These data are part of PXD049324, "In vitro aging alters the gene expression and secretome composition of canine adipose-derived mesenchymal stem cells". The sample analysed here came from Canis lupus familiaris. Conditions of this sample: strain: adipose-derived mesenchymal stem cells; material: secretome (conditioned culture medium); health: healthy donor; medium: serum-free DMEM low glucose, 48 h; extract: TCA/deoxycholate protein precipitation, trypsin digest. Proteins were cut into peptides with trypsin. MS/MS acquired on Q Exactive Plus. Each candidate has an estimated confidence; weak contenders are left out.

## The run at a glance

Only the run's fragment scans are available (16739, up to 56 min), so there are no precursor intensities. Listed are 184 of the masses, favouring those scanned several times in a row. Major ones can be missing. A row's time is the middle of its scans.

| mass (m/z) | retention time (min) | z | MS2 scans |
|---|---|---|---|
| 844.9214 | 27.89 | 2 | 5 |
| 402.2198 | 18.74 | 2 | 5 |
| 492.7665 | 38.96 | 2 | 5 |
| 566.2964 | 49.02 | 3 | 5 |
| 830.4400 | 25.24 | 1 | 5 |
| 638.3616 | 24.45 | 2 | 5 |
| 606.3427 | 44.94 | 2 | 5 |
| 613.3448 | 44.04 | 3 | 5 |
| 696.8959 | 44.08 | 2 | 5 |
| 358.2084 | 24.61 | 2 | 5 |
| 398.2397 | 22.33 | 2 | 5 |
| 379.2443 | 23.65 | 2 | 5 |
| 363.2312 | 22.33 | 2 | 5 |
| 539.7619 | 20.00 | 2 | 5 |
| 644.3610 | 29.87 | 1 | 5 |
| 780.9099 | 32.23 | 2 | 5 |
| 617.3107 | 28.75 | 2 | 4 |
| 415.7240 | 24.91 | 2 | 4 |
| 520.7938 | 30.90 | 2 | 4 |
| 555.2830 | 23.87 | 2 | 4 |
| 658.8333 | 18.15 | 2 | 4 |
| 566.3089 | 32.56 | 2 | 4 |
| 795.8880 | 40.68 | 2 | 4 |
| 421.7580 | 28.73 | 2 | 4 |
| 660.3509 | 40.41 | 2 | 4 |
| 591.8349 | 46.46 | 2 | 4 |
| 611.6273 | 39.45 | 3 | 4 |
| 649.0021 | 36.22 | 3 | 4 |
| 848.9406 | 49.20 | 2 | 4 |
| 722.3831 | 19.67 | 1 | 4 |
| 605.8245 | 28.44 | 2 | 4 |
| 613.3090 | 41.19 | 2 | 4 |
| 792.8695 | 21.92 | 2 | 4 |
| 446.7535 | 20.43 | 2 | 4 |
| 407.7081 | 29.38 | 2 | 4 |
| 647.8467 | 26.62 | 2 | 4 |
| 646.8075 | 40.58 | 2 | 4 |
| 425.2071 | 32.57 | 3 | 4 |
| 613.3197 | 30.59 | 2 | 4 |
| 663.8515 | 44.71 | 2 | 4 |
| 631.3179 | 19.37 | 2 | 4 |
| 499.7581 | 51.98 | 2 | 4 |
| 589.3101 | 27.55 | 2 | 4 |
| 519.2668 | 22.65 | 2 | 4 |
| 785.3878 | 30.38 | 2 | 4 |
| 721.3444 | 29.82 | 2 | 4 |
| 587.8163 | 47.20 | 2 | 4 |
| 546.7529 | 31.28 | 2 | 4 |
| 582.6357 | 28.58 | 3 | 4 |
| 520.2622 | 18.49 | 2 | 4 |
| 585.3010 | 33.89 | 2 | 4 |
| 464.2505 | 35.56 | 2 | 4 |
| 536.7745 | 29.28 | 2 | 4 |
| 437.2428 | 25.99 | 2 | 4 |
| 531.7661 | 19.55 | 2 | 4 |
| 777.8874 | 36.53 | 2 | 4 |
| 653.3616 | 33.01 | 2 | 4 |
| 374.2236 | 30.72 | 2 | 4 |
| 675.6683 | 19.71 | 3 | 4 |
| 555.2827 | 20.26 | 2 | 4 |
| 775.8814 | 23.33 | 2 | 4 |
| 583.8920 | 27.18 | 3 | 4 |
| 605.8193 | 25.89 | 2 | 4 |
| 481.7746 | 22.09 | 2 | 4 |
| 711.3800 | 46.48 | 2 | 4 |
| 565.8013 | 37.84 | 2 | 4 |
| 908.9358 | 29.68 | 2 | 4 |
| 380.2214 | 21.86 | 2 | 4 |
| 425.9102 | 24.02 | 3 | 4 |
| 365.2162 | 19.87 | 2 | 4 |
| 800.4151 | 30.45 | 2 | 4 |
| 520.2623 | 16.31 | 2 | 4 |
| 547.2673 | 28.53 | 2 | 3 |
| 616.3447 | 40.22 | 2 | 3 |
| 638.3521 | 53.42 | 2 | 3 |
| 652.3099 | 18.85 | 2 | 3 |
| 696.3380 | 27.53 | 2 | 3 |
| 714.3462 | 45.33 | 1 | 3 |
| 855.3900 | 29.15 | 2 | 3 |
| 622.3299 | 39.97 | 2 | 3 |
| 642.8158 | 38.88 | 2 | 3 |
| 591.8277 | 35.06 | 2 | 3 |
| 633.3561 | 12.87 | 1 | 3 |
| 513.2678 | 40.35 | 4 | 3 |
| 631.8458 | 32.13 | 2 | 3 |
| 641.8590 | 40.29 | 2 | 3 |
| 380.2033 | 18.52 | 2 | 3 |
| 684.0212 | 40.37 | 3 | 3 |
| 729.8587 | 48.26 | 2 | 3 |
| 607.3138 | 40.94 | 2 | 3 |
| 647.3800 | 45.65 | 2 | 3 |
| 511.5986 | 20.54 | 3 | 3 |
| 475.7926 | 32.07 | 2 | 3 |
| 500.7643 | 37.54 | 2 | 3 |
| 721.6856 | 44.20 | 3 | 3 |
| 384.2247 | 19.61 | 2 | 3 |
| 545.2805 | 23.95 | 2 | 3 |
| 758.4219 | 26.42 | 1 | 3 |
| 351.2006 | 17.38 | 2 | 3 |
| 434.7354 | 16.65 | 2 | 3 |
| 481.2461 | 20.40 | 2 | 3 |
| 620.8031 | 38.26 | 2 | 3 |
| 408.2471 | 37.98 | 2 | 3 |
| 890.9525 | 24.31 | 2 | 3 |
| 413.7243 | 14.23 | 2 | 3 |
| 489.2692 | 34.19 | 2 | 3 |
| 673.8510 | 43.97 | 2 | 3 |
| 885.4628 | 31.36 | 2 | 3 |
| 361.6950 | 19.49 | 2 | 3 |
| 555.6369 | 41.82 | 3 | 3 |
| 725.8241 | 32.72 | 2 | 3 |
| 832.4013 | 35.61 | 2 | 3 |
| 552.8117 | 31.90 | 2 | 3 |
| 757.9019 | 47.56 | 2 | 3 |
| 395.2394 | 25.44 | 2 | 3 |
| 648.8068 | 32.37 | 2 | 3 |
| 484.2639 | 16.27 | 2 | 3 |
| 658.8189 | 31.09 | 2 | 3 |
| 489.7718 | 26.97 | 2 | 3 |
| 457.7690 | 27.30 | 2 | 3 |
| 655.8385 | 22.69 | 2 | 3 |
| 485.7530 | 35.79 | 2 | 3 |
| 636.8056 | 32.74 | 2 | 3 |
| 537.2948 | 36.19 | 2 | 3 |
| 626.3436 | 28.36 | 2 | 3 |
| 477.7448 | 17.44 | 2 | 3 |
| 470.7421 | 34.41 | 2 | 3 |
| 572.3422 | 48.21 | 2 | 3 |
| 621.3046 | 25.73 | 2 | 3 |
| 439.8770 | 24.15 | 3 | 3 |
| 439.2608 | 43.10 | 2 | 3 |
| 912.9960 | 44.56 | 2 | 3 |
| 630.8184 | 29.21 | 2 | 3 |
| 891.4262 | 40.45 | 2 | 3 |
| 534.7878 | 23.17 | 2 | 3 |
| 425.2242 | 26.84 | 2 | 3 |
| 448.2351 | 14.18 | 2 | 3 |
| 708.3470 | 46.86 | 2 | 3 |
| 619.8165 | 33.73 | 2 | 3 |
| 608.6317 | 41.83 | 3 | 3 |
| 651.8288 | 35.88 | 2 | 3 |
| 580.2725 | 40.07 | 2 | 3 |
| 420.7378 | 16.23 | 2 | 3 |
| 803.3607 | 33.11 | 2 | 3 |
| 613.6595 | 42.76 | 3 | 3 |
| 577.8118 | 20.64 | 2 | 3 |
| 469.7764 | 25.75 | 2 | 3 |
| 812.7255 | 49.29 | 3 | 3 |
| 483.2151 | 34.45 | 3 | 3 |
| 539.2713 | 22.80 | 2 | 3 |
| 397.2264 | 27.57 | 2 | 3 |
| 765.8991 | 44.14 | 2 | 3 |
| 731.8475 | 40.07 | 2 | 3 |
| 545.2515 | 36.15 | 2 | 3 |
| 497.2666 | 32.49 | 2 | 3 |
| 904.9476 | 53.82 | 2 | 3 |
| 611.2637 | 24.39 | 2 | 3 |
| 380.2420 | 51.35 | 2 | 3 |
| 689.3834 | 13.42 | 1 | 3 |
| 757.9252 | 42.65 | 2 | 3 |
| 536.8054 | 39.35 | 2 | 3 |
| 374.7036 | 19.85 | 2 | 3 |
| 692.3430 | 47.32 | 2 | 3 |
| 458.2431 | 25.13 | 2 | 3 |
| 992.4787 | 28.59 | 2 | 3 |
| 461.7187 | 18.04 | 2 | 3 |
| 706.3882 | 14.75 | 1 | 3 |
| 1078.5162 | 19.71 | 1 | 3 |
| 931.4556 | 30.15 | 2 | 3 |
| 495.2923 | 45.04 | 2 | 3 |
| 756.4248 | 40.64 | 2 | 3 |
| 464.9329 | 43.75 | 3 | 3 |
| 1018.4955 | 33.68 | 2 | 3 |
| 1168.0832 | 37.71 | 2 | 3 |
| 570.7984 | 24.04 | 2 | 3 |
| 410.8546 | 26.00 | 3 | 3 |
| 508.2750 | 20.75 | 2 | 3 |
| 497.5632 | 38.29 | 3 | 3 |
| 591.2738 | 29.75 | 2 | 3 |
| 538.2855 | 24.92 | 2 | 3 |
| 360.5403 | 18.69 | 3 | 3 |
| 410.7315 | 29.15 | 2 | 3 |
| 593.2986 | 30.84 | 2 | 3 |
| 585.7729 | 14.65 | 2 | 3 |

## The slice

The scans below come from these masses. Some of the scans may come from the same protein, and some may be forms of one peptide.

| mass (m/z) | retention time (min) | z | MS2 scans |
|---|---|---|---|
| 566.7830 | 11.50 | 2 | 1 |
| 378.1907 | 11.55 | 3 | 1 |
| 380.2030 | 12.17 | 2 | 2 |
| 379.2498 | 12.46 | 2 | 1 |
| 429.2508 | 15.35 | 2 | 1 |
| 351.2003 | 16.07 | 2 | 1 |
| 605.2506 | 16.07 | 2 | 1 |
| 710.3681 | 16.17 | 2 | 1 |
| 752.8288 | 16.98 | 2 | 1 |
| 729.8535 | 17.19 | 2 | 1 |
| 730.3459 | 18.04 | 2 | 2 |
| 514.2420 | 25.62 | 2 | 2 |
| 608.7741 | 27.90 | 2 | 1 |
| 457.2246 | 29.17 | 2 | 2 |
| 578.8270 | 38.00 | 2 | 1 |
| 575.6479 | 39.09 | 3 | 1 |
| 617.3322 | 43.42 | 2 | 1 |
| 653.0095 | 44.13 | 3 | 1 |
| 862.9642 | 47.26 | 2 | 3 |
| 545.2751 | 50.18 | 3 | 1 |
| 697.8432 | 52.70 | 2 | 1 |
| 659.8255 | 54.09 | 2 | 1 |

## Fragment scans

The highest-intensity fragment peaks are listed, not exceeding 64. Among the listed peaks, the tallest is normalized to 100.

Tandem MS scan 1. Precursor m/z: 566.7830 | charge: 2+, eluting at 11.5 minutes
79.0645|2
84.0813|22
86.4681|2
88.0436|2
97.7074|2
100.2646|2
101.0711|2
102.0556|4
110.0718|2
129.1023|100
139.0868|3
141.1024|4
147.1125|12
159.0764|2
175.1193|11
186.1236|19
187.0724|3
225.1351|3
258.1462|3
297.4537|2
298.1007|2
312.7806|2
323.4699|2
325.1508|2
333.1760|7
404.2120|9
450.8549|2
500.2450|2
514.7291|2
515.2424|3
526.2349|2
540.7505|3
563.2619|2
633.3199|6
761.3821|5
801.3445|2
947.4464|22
Candidates, best first:
* GKGEQTQAGEK [secure, 99%]
From: Laminin subunit alpha-4 (A0A8C0RCM6)
Peak assignments: {"immonium K-NH3": 84.0813, "immonium Q": 101.0711, "immonium E": 102.0556, "y1-H2O": 129.1023, "y1": 147.1125, "b2": 186.1236, "b3-H2O": 225.1351, "y2-H2O": 258.1462, "y3": 333.1760, "y4": 404.2120, "b5": 500.2450, "y5-NH3": 515.2424, "y6": 633.3199, "y7": 761.3821, "y9": 947.4464}

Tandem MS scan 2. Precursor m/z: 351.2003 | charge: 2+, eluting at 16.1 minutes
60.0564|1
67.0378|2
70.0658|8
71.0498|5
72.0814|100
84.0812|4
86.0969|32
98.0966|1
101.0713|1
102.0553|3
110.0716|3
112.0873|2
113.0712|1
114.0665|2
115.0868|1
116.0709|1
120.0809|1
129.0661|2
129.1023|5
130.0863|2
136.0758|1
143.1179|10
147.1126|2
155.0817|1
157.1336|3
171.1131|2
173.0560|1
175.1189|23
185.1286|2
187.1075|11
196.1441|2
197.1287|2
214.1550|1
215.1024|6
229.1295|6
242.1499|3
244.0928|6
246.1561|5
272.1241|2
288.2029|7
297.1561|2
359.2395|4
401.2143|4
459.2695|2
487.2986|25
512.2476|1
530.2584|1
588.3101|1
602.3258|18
Candidates, best first:
* VDGALAR [secure, 99%]
From: Laminin subunit alpha-4 (A0A8C0RCM6)
Peak assignments: {"immonium V": 72.0814, "immonium L/I": 86.0969, "internal GA-CO": 101.0713, "immonium R-NH3": 112.0873, "internal GA": 129.0661, "internal AL-CO": 157.1336, "internal DG": 173.0560, "y1": 175.1189, "internal AL": 185.1286, "a2": 187.1075, "b2": 215.1024, "y2-NH3": 229.1295, "internal GAL": 242.1499, "internal DGA": 244.0928, "y2": 246.1561, "b3": 272.1241, "y3": 359.2395, "y5": 487.2986, "y6": 602.3258}

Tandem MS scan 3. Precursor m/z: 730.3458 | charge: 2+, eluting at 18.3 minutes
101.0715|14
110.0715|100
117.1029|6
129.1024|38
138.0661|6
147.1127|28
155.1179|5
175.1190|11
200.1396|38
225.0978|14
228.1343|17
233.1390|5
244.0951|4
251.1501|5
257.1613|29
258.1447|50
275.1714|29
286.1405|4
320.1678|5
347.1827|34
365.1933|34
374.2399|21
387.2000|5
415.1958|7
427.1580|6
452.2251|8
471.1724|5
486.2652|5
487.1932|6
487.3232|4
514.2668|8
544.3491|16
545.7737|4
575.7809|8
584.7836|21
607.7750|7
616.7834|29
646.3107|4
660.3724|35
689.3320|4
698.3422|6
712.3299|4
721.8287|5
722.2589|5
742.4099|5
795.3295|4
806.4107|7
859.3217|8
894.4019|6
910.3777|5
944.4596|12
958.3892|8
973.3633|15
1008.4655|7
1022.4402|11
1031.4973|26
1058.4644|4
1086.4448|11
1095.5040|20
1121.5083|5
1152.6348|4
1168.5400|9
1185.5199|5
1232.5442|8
Candidates, best first:
* NLHSSDM(ox)N(deam)GLVQK [secure, 99%]
From: Laminin subunit alpha-4 (A0A8C0RCM6)
Peak assignments: {"immonium Q": 101.0715, "immonium H": 110.0715, "y1-H2O": 129.1024, "y1": 147.1127, "a2": 200.1396, "internal HS": 225.0978, "b2": 228.1343, "internal LH": 251.1501, "y2-H2O": 257.1613, "y2-NH3": 258.1447, "y2": 275.1714, "internal N(deam)GL": 286.1405, "b3-H2O": 347.1827, "b3": 365.1933, "y3": 374.2399, "internal HSSD": 427.1580, "b4": 452.2251, "y4": 487.3232, "y5": 544.3491, "y11-CH4SO^2+": 584.7836, "y11-H2O^2+": 607.7750, "y11^2+": 616.7834, "p-CH4SO^2+": 698.3422, "p-NH3^2+": 721.8287, "y7-CH4SO": 742.4099, "y7": 806.4107, "b9": 973.3633, "y9": 1008.4655, "y10-CH4SO": 1031.4973, "a10": 1058.4644, "b10": 1086.4448, "y10": 1095.5040, "b11": 1185.5199}

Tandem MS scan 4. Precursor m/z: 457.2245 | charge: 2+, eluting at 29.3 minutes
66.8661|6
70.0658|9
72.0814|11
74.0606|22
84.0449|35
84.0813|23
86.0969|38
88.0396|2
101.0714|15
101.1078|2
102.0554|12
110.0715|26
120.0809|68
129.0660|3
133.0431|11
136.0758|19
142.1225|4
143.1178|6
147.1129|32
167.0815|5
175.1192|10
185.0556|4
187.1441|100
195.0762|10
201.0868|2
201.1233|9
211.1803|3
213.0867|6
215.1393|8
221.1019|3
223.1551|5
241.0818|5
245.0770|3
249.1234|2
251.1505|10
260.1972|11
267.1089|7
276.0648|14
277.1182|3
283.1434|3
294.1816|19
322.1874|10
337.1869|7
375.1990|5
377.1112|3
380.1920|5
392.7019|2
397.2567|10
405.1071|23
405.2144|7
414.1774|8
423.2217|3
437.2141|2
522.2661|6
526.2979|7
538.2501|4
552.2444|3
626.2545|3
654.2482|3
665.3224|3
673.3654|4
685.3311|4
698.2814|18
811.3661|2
Candidates, best first:
* (pyro)-QEFEHLK [secure, 98%]
From: Laminin subunit alpha-4 (A0A8C0RCM6)
Peak assignments: {"a1": 84.0449, "immonium K-NH3": 84.0813, "immonium L/I": 86.0969, "immonium Q": 101.0714, "immonium K": 101.1078, "immonium E": 102.0554, "immonium H": 110.0715, "immonium F": 120.0809, "y1": 147.1129, "a2": 213.0867, "b2": 241.0818, "y2": 260.1972, "y5^2+": 337.1869, "internal EHL": 380.1920, "y6-H2O^2+": 392.7019, "y3": 397.2567, "internal FEH": 414.1774, "y4": 526.2979, "a5": 626.2545, "b5": 654.2482, "y5": 673.3654}

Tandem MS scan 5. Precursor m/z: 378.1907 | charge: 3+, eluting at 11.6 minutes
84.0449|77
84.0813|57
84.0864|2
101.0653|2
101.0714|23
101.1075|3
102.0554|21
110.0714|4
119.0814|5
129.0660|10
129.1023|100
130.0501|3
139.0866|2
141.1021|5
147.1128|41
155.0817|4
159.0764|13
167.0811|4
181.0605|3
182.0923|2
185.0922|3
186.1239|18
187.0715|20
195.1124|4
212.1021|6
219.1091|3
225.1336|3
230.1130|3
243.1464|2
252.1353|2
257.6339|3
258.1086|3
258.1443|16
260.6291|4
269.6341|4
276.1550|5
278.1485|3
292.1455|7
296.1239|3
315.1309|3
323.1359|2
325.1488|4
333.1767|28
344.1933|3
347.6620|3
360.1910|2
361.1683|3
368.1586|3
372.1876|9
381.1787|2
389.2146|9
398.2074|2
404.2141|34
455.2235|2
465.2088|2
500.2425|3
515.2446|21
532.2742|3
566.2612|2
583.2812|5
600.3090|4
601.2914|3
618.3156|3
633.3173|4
The same neutral mass as scan 1, at another charge and at about the same time. The peaks in common include that scan's b2, b5, y1, y3, y4 and y6.
Candidates, best first:
* GKGEQTQAGEK [secure, 99%]
From: Laminin subunit alpha-4 (A0A8C0RCM6)
Peak assignments: {"immonium E-H2O": 84.0449, "immonium K-NH3": 84.0813, "immonium Q": 101.0714, "immonium K": 101.1075, "immonium E": 102.0554, "y1-H2O": 129.1023, "y1": 147.1128, "b2": 186.1239, "b3-H2O": 225.1336, "b3": 243.1464, "y5-H2O^2+": 257.6339, "internal AGE": 258.1086, "y2-H2O": 258.1443, "y2": 276.1550, "b6-H2O^2+": 292.1455, "internal GEQ": 315.1309, "y3": 333.1767, "a4": 344.1933, "b4": 372.1876, "y4": 404.2141, "b5": 500.2425, "y5-NH3": 515.2446, "y5": 532.2742, "b6-H2O": 583.2812, "b6": 601.2914, "y6": 633.3173}

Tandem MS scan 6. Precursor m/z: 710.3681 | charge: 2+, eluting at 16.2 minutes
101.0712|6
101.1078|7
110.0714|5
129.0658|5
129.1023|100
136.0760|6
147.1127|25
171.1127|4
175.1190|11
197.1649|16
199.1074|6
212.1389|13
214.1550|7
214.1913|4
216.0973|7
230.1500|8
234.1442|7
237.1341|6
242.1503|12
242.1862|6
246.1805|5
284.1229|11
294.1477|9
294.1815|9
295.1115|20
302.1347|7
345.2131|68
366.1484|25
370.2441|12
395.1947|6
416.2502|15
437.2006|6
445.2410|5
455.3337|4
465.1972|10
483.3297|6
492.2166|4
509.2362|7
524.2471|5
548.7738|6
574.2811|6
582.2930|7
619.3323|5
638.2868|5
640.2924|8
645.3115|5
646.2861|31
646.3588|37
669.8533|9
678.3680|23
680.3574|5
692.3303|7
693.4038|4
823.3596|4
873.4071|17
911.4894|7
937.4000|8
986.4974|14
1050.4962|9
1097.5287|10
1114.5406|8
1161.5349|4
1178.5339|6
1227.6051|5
Candidates, best first:
* KIQINNAENTM(ox)K [secure, 99%]
From: Laminin subunit alpha-4 (A0A8C0RCM6)
Peak assignments: {"immonium Q": 101.0712, "a1": 101.1078, "y1-H2O": 129.1023, "y1": 147.1127, "a2": 214.1913, "y2-CH4SO": 230.1500, "b2": 242.1862, "y2": 294.1477, "b3": 370.2441, "y3": 395.1947, "y4-CH4SO": 445.2410, "a4": 455.3337, "b4": 483.3297, "y4-NH3": 492.2166, "y4": 509.2362, "y5-CH4SO": 574.2811, "y5": 638.2868, "p-CH4SO^2+": 678.3680, "b6-H2O": 693.4038, "y7": 823.3596, "y8-CH4SO": 873.4071, "b8": 911.4894, "y8": 937.4000, "y9": 1050.4962, "y10-CH4SO": 1114.5406, "y10-NH3": 1161.5349, "y10": 1178.5339}

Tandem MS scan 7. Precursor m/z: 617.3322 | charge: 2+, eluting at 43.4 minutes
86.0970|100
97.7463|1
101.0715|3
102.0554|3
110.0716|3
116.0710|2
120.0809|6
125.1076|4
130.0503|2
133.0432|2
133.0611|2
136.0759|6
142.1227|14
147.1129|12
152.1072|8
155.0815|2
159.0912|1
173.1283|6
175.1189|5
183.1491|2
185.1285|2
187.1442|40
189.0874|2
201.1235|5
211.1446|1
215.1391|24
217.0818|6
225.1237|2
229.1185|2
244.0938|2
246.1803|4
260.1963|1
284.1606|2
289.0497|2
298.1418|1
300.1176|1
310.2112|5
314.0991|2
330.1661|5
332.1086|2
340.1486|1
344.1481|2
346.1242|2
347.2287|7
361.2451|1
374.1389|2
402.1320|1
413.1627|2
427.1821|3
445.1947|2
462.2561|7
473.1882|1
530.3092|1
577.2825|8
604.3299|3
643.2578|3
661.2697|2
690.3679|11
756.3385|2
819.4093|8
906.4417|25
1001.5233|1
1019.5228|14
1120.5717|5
Candidates, best first:
* LTLSELDDTVK [secure, 99%]
From: Laminin subunit alpha-4 (A0A8C0RCM6)
Peak assignments: {"immonium L/I": 86.0970, "immonium E": 102.0554, "y1": 147.1129, "internal LS-CO": 173.1283, "a2": 187.1442, "internal SE-CO": 189.0874, "internal LS": 201.1235, "b2": 215.1391, "internal SE": 217.0818, "internal LD": 229.1185, "y2": 246.1803, "b3-H2O": 310.2112, "internal DDT-H2O": 314.0991, "internal LSE": 330.1661, "internal DDT": 332.1086, "internal LDD": 344.1481, "y3": 347.2287, "internal SELD": 445.1947, "y4": 462.2561, "internal ELDD": 473.1882, "y5": 577.2825, "y6": 690.3679, "y7": 819.4093, "y8": 906.4417, "y9-H2O": 1001.5233, "y9": 1019.5228, "y10": 1120.5717}

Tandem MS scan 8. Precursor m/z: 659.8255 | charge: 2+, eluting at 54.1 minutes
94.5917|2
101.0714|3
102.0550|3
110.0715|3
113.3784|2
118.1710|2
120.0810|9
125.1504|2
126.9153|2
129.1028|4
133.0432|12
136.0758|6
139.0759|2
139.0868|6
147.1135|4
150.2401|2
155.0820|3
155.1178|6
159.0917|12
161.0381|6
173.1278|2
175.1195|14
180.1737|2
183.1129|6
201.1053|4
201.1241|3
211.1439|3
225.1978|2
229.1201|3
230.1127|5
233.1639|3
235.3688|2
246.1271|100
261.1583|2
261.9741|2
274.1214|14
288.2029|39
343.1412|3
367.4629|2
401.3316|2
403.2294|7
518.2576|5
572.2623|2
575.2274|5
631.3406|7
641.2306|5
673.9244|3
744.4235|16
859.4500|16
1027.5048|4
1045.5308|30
Candidates, best first:
* C(cam)IWDLIDDLR [secure, 99%]
From: Laminin subunit alpha-4 (A0A8C0RCM6)
Peak assignments: {"a1": 133.0432, "immonium W": 159.0917, "y1": 175.1195, "internal DL-CO": 201.1241, "internal DL": 229.1201, "a2": 246.1271, "b2": 274.1214, "y2": 288.2029, "y3": 403.2294, "y4": 518.2576, "b4": 575.2274, "y5": 631.3406, "y6": 744.4235, "y7": 859.4500, "y8": 1045.5308}

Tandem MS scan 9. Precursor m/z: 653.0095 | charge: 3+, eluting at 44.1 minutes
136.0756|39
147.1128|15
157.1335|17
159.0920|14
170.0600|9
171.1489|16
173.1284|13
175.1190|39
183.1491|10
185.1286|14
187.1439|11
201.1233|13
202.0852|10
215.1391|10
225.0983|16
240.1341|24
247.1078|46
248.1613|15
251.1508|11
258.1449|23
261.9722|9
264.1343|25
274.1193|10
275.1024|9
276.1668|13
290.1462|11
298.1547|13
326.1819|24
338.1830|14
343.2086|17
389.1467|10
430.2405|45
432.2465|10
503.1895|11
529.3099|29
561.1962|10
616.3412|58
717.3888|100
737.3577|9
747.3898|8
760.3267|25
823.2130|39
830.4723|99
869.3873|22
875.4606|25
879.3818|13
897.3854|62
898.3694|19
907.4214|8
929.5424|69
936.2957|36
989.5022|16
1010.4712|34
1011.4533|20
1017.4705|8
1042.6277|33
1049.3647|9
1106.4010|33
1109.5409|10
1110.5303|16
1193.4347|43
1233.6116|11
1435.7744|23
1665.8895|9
Candidates, best first:
* QYNDGLSHLVITSVSPAR [secure, 99%]
From: Laminin subunit alpha-4 (A0A8C0RCM6)
Peak assignments: {"immonium Y": 136.0756, "internal LS-CO": 173.1284, "y1": 175.1190, "internal IT-CO": 187.1439, "internal LS": 201.1233, "internal IT": 215.1391, "internal SH": 225.0983, "internal GLS-H2O": 240.1341, "internal HL": 251.1508, "internal GLS": 258.1449, "a2": 264.1343, "b2-H2O": 274.1193, "b2-NH3": 275.1024, "y3-NH3": 326.1819, "internal LSH": 338.1830, "y3": 343.2086, "b3-NH3": 389.1467, "y4": 430.2405, "b4-H2O": 503.1895, "y5": 529.3099, "b5-NH3": 561.1962, "y6": 616.3412, "y7": 717.3888, "b7-H2O": 760.3267, "y8": 830.4723, "b8-H2O": 897.3854, "b8-NH3": 898.3694, "y9": 929.5424, "b9-H2O": 1010.4712, "b9-NH3": 1011.4533, "y10": 1042.6277, "b10-H2O": 1109.5409, "b10-NH3": 1110.5303, "y16": 1665.8895}

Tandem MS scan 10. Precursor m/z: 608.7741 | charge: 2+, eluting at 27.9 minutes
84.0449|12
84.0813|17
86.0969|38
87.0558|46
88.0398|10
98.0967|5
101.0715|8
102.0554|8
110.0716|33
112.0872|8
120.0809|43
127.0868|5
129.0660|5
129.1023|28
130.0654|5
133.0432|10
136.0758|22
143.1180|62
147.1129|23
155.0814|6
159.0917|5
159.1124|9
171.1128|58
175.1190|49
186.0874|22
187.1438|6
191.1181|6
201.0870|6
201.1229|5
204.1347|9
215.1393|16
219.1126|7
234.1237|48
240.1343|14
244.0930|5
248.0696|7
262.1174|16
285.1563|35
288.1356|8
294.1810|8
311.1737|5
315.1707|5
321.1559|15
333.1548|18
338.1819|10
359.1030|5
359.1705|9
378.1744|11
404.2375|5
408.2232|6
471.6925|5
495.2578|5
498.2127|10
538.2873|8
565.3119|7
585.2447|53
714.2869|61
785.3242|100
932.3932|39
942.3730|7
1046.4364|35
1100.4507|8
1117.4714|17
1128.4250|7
Candidates, best first:
* VANFAESC(cam)YR [secure, 99%]
From: Laminin subunit alpha-4 (A0A8C0RCM6)
Peak assignments: {"immonium E-H2O": 84.0449, "immonium N": 87.0558, "immonium E": 102.0554, "immonium R-NH3": 112.0872, "immonium F": 120.0809, "immonium C(cam)": 133.0432, "immonium Y": 136.0758, "a2": 143.1180, "b2": 171.1128, "y1": 175.1190, "internal AN": 186.0874, "internal FA-CO": 191.1181, "internal AE": 201.0870, "internal FA": 219.1126, "internal NF-CO": 234.1237, "internal SC(cam)": 248.0696, "internal NF": 262.1174, "b3": 285.1563, "y2-NH3": 321.1559, "internal ANF": 333.1548, "y2": 338.1819, "y3": 498.2127, "y4": 585.2447, "y5": 714.2869, "y6": 785.3242, "y7": 932.3932, "y8": 1046.4364, "y9-NH3": 1100.4507, "y9": 1117.4714}

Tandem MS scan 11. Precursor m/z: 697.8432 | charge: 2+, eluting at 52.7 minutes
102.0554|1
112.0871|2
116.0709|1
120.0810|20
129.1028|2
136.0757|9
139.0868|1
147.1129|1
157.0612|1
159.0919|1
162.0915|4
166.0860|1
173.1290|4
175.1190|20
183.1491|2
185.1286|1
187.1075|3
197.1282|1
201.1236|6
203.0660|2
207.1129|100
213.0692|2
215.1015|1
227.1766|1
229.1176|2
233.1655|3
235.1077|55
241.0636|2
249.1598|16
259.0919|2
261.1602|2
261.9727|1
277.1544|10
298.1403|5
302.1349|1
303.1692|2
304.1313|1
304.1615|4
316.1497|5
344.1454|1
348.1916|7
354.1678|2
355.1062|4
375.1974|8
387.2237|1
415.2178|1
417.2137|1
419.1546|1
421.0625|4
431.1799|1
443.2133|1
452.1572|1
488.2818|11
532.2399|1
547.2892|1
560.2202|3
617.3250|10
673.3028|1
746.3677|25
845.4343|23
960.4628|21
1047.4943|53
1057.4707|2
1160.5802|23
Candidates, best first:
* SFLSDVEELAER [secure, 99%]
From: Laminin subunit alpha-4 (A0A8C0RCM6)
Peak assignments: {"immonium E": 102.0554, "immonium R-NH3": 112.0871, "immonium F": 120.0810, "internal LS-CO": 173.1290, "y1": 175.1190, "internal LA": 185.1286, "internal DV-CO": 187.1075, "internal LS": 201.1236, "internal SD": 203.0660, "a2": 207.1129, "internal DV": 215.1015, "internal VE": 229.1176, "internal FL-CO": 233.1655, "b2": 235.1077, "internal EE": 259.0919, "internal FL": 261.1602, "internal LSD-H2O": 298.1403, "internal SDV": 302.1349, "y2": 304.1615, "internal LSD": 316.1497, "internal DVE": 344.1454, "b3": 348.1916, "y3": 375.1974, "internal LSDV": 415.2178, "b4-H2O": 417.2137, "internal SDVE": 431.1799, "internal EELA": 443.2133, "y4": 488.2818, "b5-H2O": 532.2399, "y5": 617.3250, "y6": 746.3677, "y7": 845.4343, "y8": 960.4628, "y9": 1047.4943, "y10": 1160.5802}

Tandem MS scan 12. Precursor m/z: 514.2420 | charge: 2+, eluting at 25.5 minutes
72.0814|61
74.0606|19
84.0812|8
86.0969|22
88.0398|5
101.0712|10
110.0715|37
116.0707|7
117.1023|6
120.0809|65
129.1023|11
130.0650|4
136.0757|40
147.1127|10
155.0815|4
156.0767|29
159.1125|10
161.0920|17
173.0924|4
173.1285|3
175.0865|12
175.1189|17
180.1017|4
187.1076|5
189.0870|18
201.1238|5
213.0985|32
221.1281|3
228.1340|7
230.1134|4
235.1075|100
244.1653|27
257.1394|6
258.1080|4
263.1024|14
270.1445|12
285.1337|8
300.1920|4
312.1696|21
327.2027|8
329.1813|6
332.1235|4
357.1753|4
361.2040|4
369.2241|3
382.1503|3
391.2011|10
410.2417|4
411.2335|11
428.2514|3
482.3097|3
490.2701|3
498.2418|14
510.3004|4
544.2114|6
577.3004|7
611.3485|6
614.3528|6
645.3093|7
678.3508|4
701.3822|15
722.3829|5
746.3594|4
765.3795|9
Candidates, best first:
* DFSTSVM(ox)PK [secure, 99%]
From: Laminin subunit alpha-4 (A0A8C0RCM6)
Peak assignments: {"immonium V": 72.0814, "immonium T": 74.0606, "immonium K-NH3": 84.0812, "a1": 88.0398, "immonium F": 120.0809, "y1-H2O": 129.1023, "y1": 147.1127, "a2": 235.1075, "y2": 244.1653, "b2": 263.1024, "y3-CH4SO": 327.2027, "b3-H2O": 332.1235, "y3": 391.2011, "y4": 490.2701, "y5": 577.3004, "y6-CH4SO": 614.3528, "y6": 678.3508, "y7-CH4SO": 701.3822, "y7": 765.3795}

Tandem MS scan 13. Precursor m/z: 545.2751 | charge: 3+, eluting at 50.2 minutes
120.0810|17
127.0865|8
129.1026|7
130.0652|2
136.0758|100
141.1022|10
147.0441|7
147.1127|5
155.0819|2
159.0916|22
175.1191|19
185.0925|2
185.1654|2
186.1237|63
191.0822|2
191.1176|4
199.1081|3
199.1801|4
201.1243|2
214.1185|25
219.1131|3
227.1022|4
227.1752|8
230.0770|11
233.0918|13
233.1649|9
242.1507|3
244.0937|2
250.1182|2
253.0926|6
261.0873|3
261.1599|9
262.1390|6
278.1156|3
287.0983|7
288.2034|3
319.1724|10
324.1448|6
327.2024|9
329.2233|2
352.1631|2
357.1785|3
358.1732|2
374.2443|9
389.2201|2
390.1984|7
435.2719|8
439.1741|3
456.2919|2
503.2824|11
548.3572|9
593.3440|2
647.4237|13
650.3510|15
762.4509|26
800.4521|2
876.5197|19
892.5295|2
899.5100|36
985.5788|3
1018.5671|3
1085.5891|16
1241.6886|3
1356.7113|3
Candidates, best first:
* YNDGVWHDVIFIR [secure, 99%]
From: Laminin subunit alpha-4 (A0A8C0RCM6)
Peak assignments: {"immonium F": 120.0810, "immonium Y": 136.0758, "immonium W": 159.0916, "y1": 175.1191, "internal ND": 230.0770, "internal IF-CO": 233.1649, "a2": 250.1182, "internal HD": 253.0926, "b2-NH3": 261.0873, "internal IF": 261.1599, "b2": 278.1156, "internal NDG": 287.0983, "y2": 288.2034, "internal WH": 324.1448, "internal HDV": 352.1631, "internal IFI": 374.2443, "y3": 435.2719, "internal WHD": 439.1741, "y4": 548.3572, "y5": 647.4237, "y6": 762.4509, "y7": 899.5100, "y8": 1085.5891, "y10": 1241.6886, "y11": 1356.7113}

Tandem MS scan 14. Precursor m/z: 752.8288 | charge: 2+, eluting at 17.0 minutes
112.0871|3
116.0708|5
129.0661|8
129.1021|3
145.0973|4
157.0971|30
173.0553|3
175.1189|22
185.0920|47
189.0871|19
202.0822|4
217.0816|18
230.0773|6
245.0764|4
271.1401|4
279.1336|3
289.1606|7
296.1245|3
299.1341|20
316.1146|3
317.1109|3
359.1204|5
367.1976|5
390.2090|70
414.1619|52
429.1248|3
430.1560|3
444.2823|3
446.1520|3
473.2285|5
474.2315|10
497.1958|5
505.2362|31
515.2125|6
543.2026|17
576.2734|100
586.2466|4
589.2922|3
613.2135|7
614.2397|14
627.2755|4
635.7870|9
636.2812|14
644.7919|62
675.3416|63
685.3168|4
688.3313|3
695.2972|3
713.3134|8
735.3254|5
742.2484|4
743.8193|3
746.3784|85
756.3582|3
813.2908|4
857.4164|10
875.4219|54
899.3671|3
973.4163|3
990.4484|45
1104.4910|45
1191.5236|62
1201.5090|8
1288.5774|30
Candidates, best first:
* TDPSNDEAVADTNR [secure, 99%]
From: Laminin subunit alpha-4 (A0A8C0RCM6)
Peak assignments: {"immonium R-NH3": 112.0871, "internal PS-CO": 157.0971, "y1": 175.1189, "internal PS": 185.0920, "a2": 189.0871, "internal SN": 202.0822, "b2": 217.0816, "internal ND": 230.0773, "internal DE": 245.0764, "y2": 289.1606, "b3-H2O": 296.1245, "internal PSN": 299.1341, "internal DEA": 316.1146, "internal SND": 317.1109, "internal NDE": 359.1204, "y3": 390.2090, "internal DPSN": 414.1619, "internal NDEA": 430.1560, "internal SNDE": 446.1520, "b5-H2O": 497.1958, "y4": 505.2362, "b5": 515.2125, "internal PSNDE": 543.2026, "y5": 576.2734, "b6-NH3": 613.2135, "internal PSNDEA": 614.2397, "y12-H2O^2+": 635.7870, "y12-NH3^2+": 636.2812, "y12^2+": 644.7919, "y6": 675.3416, "b7-NH3": 742.2484, "p-H2O^2+": 743.8193, "y7": 746.3784, "b8-NH3": 813.2908, "y8-H2O": 857.4164, "y8": 875.4219, "y9-NH3": 973.4163, "y9": 990.4484, "y10": 1104.4910, "y11": 1191.5236, "y12": 1288.5774}

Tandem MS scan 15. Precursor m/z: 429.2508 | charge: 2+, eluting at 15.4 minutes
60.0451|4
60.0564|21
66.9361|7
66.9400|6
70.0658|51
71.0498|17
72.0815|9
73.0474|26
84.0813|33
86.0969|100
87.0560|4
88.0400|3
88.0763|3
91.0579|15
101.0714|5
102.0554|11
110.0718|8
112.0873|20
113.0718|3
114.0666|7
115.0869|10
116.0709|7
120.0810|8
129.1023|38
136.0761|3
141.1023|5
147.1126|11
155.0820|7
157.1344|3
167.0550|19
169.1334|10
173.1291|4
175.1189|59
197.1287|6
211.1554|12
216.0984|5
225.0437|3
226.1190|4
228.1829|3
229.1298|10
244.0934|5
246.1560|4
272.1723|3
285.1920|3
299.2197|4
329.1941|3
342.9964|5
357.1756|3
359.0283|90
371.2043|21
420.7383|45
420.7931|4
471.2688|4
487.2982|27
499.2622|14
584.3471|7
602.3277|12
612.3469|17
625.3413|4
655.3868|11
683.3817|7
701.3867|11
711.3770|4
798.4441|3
Against scan 2, this peptide measures about 156.10 Da heavier. The peaks in common include that scan's y1, y2, y5 and y6. Shifted by that mass: that scan's b2 to 371.2043 (b3 here).
Candidates, best first:
* RVDGALAR [secure, 99%]
From: Laminin subunit alpha-4 (A0A8C0RCM6)
Peak assignments: {"immonium V": 72.0815, "immonium L/I": 86.0969, "immonium D": 88.0400, "immonium R-NH3": 112.0873, "y1": 175.1189, "a2": 228.1829, "y2-NH3": 229.1298, "internal DGA": 244.0934, "y2": 246.1560, "internal DGAL": 357.1756, "b3": 371.2043, "p-NH3^2+": 420.7383, "a5": 471.2688, "y5": 487.2982, "b5": 499.2622, "a6": 584.3471, "y6": 602.3277, "b6": 612.3469, "a7": 655.3868, "b7": 683.3817}

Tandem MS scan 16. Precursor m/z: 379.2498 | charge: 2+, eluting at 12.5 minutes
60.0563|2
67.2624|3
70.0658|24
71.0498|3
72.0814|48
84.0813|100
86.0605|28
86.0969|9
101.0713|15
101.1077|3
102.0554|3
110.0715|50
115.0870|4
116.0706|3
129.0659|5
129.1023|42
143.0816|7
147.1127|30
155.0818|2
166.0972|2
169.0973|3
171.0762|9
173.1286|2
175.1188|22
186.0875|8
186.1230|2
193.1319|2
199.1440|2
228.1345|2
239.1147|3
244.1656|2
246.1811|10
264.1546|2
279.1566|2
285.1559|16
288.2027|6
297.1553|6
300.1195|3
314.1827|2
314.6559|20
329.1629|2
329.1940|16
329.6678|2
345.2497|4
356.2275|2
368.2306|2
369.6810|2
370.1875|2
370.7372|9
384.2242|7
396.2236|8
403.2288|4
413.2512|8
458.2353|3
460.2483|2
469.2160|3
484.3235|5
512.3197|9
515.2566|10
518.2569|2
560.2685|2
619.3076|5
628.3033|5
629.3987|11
Candidates, best first:
* KGQVVVK [secure, 99%]
From: Laminin subunit alpha-4 (A0A8C0RCM6)
Peak assignments: {"immonium V": 72.0814, "immonium K-NH3": 84.0813, "immonium Q": 101.0713, "a1": 101.1077, "y1-H2O": 129.1023, "y1": 147.1127, "b2-NH3": 169.0973, "b2": 186.1230, "y2": 246.1811, "internal GQV": 285.1559, "b3-NH3": 297.1553, "b3": 314.1827, "y3": 345.2497, "p-NH3^2+": 370.7372, "internal GQVV": 384.2242, "b4-NH3": 396.2236, "b4": 413.2512, "a5": 484.3235, "b5": 512.3197, "y6": 629.3987}

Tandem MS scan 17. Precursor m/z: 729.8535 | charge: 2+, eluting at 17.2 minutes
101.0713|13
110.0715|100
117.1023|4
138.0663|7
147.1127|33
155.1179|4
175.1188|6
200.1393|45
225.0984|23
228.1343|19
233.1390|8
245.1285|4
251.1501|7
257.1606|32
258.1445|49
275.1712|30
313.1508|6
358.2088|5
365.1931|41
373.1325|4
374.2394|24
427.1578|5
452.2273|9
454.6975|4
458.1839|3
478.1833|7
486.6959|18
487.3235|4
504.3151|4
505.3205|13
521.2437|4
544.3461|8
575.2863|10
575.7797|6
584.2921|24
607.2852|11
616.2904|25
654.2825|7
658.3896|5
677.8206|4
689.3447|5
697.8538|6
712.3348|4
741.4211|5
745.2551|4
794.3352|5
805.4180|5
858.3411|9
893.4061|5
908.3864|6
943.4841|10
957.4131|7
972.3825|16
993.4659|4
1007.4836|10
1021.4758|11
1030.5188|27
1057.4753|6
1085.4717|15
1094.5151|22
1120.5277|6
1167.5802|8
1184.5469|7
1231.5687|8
Against scan 3, the neutral mass is about 0.98 Da lighter. Recurring here: that scan's b2, b3, b4, y1, y2, y3, y4 and y5. Shifted by that mass: that scan's b9 to 972.3825, b10 to 1085.4717, b11 to 1184.5469, y7 to 805.4180, y9 to 1007.4836.
Candidates, best first:
* NLHSSDM(ox)NGLVQK [secure, 99%]
From: Laminin subunit alpha-4 (A0A8C0RCM6)
Peak assignments: {"immonium Q": 101.0713, "immonium H": 110.0715, "y1": 147.1127, "a2": 200.1393, "internal HS": 225.0984, "b2": 228.1343, "internal LH": 251.1501, "y2-H2O": 257.1606, "y2-NH3": 258.1445, "y2": 275.1712, "b3": 365.1931, "y3": 374.2394, "internal HSSD": 427.1578, "b4": 452.2273, "b8^2+": 458.1839, "b9-NH3^2+": 478.1833, "b9^2+": 486.6959, "y4": 487.3235, "b5-H2O": 521.2437, "y5": 544.3461, "y11-CH4SO^2+": 584.2921, "y11-H2O^2+": 607.2852, "y11^2+": 616.2904, "b6": 654.2825, "y6": 658.3896, "p-CH4SO^2+": 697.8538, "y7-CH4SO": 741.4211, "y7": 805.4180, "b9-CH4SO": 908.3864, "y9-CH4SO": 943.4841, "b9": 972.3825, "y9": 1007.4836, "b10-CH4SO": 1021.4758, "y10-CH4SO": 1030.5188, "a10": 1057.4753, "b10": 1085.4717, "y10": 1094.5151, "y11-CH4SO": 1167.5802, "b11": 1184.5469, "y11": 1231.5687}

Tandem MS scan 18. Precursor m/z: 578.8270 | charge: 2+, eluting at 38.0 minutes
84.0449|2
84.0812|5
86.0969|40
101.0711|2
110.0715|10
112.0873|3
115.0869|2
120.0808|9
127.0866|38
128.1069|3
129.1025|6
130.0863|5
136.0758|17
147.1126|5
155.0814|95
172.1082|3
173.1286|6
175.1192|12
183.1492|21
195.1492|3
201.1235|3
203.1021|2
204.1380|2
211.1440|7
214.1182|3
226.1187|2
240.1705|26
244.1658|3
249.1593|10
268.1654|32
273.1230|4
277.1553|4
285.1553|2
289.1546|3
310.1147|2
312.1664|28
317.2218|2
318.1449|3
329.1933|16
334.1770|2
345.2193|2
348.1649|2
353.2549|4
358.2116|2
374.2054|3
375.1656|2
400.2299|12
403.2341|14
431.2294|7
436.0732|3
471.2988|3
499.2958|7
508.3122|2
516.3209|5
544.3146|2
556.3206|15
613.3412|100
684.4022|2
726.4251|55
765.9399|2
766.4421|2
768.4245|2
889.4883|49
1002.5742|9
Candidates, best first:
* GPIYLGGVAPGR [secure, 99%]
From: Laminin subunit alpha-4 (A0A8C0RCM6)
Peak assignments: {"immonium L/I": 86.0969, "immonium R-NH3": 112.0873, "a2": 127.0866, "immonium Y": 136.0758, "b2": 155.0814, "y1": 175.1192, "internal PI-CO": 183.1492, "internal PI": 211.1440, "internal GGV": 214.1182, "internal APG": 226.1187, "a3": 240.1705, "internal IY-CO": 249.1593, "b3": 268.1654, "internal IY": 277.1553, "internal GGVA": 285.1553, "y3-NH3": 312.1664, "y3": 329.1933, "internal YLG": 334.1770, "internal PIY": 374.2054, "y4": 400.2299, "a4": 403.2341, "b4": 431.2294, "y5": 499.2958, "a5": 516.3209, "b5": 544.3146, "y6": 556.3206, "y7": 613.3412, "y8": 726.4251, "y9": 889.4883, "y10": 1002.5742}

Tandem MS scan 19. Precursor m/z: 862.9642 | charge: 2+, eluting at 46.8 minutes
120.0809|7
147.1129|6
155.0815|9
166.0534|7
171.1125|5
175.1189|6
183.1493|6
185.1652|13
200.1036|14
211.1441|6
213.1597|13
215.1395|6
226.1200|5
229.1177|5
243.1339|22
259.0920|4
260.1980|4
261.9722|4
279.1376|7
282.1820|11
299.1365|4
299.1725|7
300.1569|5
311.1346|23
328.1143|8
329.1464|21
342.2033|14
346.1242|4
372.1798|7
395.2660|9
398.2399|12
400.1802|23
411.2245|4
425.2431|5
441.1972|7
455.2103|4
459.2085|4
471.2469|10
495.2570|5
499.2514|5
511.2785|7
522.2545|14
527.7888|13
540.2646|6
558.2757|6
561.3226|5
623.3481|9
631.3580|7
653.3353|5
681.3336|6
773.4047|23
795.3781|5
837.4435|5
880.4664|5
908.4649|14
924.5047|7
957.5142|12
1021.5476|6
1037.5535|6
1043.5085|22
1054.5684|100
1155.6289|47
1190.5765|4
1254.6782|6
Candidates, best first:
* VLEESLPPTGAAWNIK [secure, 99%]
From: Laminin subunit alpha-4 (A0A8C0RCM6)
Peak assignments: {"y1": 147.1129, "a2": 185.1652, "internal GAA": 200.1036, "b2": 213.1597, "y2": 260.1980, "internal EES-H2O": 328.1143, "b3": 342.2033, "internal EES": 346.1242, "internal LEE": 372.1798, "internal LEES": 459.2085, "b4": 471.2469, "internal PPTGAA": 495.2570, "y10^2+": 527.7888, "b5-H2O": 540.2646, "b5": 558.2757, "y5": 631.3580, "y9": 957.5142, "y10-NH3": 1037.5535, "y10": 1054.5684, "y12": 1254.6782}

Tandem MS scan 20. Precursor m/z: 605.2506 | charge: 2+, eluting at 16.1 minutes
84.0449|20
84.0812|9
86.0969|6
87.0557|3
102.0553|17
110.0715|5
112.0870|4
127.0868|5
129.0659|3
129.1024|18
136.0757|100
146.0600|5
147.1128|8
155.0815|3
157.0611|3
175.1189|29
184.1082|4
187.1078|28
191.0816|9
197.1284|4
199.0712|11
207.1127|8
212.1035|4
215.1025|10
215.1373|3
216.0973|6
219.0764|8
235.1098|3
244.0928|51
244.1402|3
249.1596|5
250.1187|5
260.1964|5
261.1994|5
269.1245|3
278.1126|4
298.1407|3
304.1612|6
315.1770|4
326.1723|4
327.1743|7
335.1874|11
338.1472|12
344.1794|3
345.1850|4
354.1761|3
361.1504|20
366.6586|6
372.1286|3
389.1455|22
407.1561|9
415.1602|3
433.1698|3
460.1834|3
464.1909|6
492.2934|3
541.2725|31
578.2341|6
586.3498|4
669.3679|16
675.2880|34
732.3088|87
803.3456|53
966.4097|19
Candidates, best first:
* ENYAGPNC(cam)ER [secure, 99%]
From: Laminin subunit alpha-4 (A0A8C0RCM6)
Peak assignments: {"immonium E-H2O": 84.0449, "immonium N": 87.0557, "a1": 102.0553, "immonium R-NH3": 112.0870, "internal GP-CO": 127.0868, "internal AG": 129.0659, "immonium Y": 136.0757, "internal GP": 155.0815, "y1": 175.1189, "internal PN-CO": 184.1082, "internal YA-CO": 207.1127, "internal PN": 212.1035, "a2": 216.0973, "internal YA": 235.1098, "b2": 244.0928, "internal NY-CO": 250.1187, "internal GPN": 269.1245, "internal NY": 278.1126, "y2": 304.1612, "y5^2+": 338.1472, "y6^2+": 366.6586, "b3-H2O": 389.1455, "b3": 407.1561, "b4-H2O": 460.1834, "y3": 464.1909, "y4": 578.2341, "y5": 675.2880, "y6": 732.3088, "y7": 803.3456, "y8": 966.4097}

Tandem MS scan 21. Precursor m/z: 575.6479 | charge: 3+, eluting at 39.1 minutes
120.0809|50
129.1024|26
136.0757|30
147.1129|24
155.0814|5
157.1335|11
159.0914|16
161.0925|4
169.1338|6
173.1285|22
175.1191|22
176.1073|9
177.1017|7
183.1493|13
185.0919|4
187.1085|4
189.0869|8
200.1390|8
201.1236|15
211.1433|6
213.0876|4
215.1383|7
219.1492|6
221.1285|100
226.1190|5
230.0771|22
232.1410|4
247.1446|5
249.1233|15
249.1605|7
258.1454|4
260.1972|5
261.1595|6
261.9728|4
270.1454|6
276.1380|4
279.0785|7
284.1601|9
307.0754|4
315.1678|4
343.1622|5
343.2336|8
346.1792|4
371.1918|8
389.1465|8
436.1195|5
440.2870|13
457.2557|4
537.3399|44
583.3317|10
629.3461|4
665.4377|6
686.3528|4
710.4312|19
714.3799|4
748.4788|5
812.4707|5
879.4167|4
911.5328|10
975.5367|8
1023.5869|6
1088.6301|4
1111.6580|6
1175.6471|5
Candidates, best first:
* TFTSLSLYM(ox)KPPPVK [secure, 99%]
From: Laminin subunit alpha-4 (A0A8C0RCM6)
Peak assignments: {"immonium F": 120.0809, "y1-H2O": 129.1024, "immonium Y": 136.0757, "y1": 147.1129, "internal TS-CO": 161.0925, "internal SL-CO": 173.1285, "internal TS": 189.0869, "internal SL": 201.1236, "a2": 221.1285, "b2": 249.1233, "internal M(ox)K": 276.1380, "y3": 343.2336, "y4": 440.2870, "y5": 537.3399, "y6": 665.4377, "y7": 812.4707, "y8-CH4SO": 911.5328, "y8": 975.5367, "y10-CH4SO": 1111.6580, "y10": 1175.6471}

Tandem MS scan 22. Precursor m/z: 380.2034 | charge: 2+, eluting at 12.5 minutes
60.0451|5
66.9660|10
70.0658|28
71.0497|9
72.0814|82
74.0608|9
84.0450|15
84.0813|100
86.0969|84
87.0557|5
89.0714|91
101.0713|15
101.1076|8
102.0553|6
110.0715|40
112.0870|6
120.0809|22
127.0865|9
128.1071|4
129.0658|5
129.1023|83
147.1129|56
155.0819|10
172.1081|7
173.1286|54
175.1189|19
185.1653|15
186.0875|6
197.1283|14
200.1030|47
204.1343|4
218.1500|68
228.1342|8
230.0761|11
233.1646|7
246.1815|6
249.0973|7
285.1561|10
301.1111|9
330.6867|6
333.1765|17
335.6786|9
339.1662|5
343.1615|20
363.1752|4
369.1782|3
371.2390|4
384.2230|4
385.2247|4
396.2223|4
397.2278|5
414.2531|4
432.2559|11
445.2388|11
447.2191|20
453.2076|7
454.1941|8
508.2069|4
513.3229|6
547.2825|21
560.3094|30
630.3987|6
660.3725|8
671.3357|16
Candidates, best first:
* AQINDAK [probable, 95%]
From: Laminin subunit alpha-4 (A0A8C0RCM6)
Peak assignments: {"immonium Q-NH3": 84.0450, "immonium K-NH3": 84.0813, "immonium L/I": 86.0969, "immonium N": 87.0557, "immonium Q": 101.0713, "immonium K": 101.1076, "y1-H2O": 129.1023, "y1": 147.1129, "a2": 172.1081, "b2": 200.1030, "y2": 218.1500, "y3": 333.1765, "y6-H2O^2+": 335.6786, "internal IND": 343.1615, "y4": 447.2191, "y5": 560.3094, "y6-NH3": 671.3357}

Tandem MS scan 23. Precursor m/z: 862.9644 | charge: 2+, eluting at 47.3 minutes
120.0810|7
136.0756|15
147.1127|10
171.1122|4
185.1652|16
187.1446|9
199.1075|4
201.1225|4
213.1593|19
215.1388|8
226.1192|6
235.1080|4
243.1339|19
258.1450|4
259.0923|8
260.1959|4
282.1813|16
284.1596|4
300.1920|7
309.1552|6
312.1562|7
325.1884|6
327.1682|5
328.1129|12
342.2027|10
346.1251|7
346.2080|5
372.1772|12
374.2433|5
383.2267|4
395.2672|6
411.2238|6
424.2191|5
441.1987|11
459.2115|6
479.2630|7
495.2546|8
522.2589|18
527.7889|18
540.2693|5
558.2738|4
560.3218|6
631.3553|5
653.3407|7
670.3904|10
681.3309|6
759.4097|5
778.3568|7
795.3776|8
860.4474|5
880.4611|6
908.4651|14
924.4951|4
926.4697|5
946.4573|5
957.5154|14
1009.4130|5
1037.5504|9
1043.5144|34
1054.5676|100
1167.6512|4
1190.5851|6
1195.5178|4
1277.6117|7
The same precursor as scan 19 and at about the same time. Shared peaks include scan 19's b3, b5, y1, y2, y5, y9, y10 and y10^2+.
Candidates, best first:
* VLEESLPPTGAAWNIK [secure, 99%]
From: Laminin subunit alpha-4 (A0A8C0RCM6)
Peak assignments: {"y1": 147.1127, "internal PT-CO": 171.1122, "a2": 185.1652, "internal PT": 199.1075, "internal SL": 201.1225, "b2": 213.1593, "internal LE-CO": 215.1388, "internal LE": 243.1339, "internal EE": 259.0923, "y2": 260.1959, "internal PTGA": 327.1682, "internal EES-H2O": 328.1129, "b3": 342.2027, "internal EES": 346.1251, "internal LEE": 372.1772, "y3": 374.2433, "internal PPTGA": 424.2191, "internal LEES": 459.2115, "y9^2+": 479.2630, "internal PPTGAA": 495.2546, "y10^2+": 527.7889, "b5-H2O": 540.2693, "b5": 558.2738, "y4": 560.3218, "y5": 631.3553, "b6-H2O": 653.3407, "y7": 759.4097, "y8": 860.4474, "y9": 957.5154, "y10-NH3": 1037.5504, "y10": 1054.5676, "y11": 1167.6512}

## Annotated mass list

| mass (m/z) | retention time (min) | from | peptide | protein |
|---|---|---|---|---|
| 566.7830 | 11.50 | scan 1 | GKGEQTQAGEK | Laminin subunit alpha-4 (A0A8C0RCM6) |
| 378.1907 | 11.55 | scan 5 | GKGEQTQAGEK | Laminin subunit alpha-4 (A0A8C0RCM6) |
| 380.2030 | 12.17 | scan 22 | AQINDAK | Laminin subunit alpha-4 (A0A8C0RCM6) |
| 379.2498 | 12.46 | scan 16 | KGQVVVK | Laminin subunit alpha-4 (A0A8C0RCM6) |
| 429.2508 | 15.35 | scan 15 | RVDGALAR | Laminin subunit alpha-4 (A0A8C0RCM6) |
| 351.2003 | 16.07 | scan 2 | VDGALAR | Laminin subunit alpha-4 (A0A8C0RCM6) |
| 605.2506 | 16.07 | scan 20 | ENYAGPNC(cam)ER | Laminin subunit alpha-4 (A0A8C0RCM6) |
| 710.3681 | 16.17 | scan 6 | KIQINNAENTM(ox)K | Laminin subunit alpha-4 (A0A8C0RCM6) |
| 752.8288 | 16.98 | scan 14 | TDPSNDEAVADTNR | Laminin subunit alpha-4 (A0A8C0RCM6) |
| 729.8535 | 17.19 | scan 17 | NLHSSDM(ox)NGLVQK | Laminin subunit alpha-4 (A0A8C0RCM6) |
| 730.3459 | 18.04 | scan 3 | NLHSSDM(ox)N(deam)GLVQK | Laminin subunit alpha-4 (A0A8C0RCM6) |
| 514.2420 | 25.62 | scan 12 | DFSTSVM(ox)PK | Laminin subunit alpha-4 (A0A8C0RCM6) |
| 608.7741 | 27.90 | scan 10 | VANFAESC(cam)YR | Laminin subunit alpha-4 (A0A8C0RCM6) |
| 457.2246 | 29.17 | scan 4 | (pyro)-QEFEHLK | Laminin subunit alpha-4 (A0A8C0RCM6) |
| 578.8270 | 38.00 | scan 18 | GPIYLGGVAPGR | Laminin subunit alpha-4 (A0A8C0RCM6) |
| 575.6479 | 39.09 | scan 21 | TFTSLSLYM(ox)KPPPVK | Laminin subunit alpha-4 (A0A8C0RCM6) |
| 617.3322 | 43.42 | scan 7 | LTLSELDDTVK | Laminin subunit alpha-4 (A0A8C0RCM6) |
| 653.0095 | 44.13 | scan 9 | QYNDGLSHLVITSVSPAR | Laminin subunit alpha-4 (A0A8C0RCM6) |
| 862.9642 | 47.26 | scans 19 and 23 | VLEESLPPTGAAWNIK | Laminin subunit alpha-4 (A0A8C0RCM6) |
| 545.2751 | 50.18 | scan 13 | YNDGVWHDVIFIR | Laminin subunit alpha-4 (A0A8C0RCM6) |
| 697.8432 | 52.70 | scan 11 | SFLSDVEELAER | Laminin subunit alpha-4 (A0A8C0RCM6) |
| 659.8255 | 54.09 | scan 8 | C(cam)IWDLIDDLR | Laminin subunit alpha-4 (A0A8C0RCM6) |

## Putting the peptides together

- Scans 1, 2, 3, 4, 5, 6, 7, 8, 9, 10, 11, 12, 13, 14, 15, 16, 17, 18, 19, 20, 21, 22 and 23: 20 peptides of Laminin subunit alpha-4 (A0A8C0RCM6). These scans cover residues 211-220, 231-240, 341-350, 401-424, 611-621, 672-684, 748-769, 922-936, 1195-1201, 1372-1389, 1407-1417, 1546-1552, 1614-1626, 1640-1667, 1768-1774 and 1781-1789 of its 1889 residues.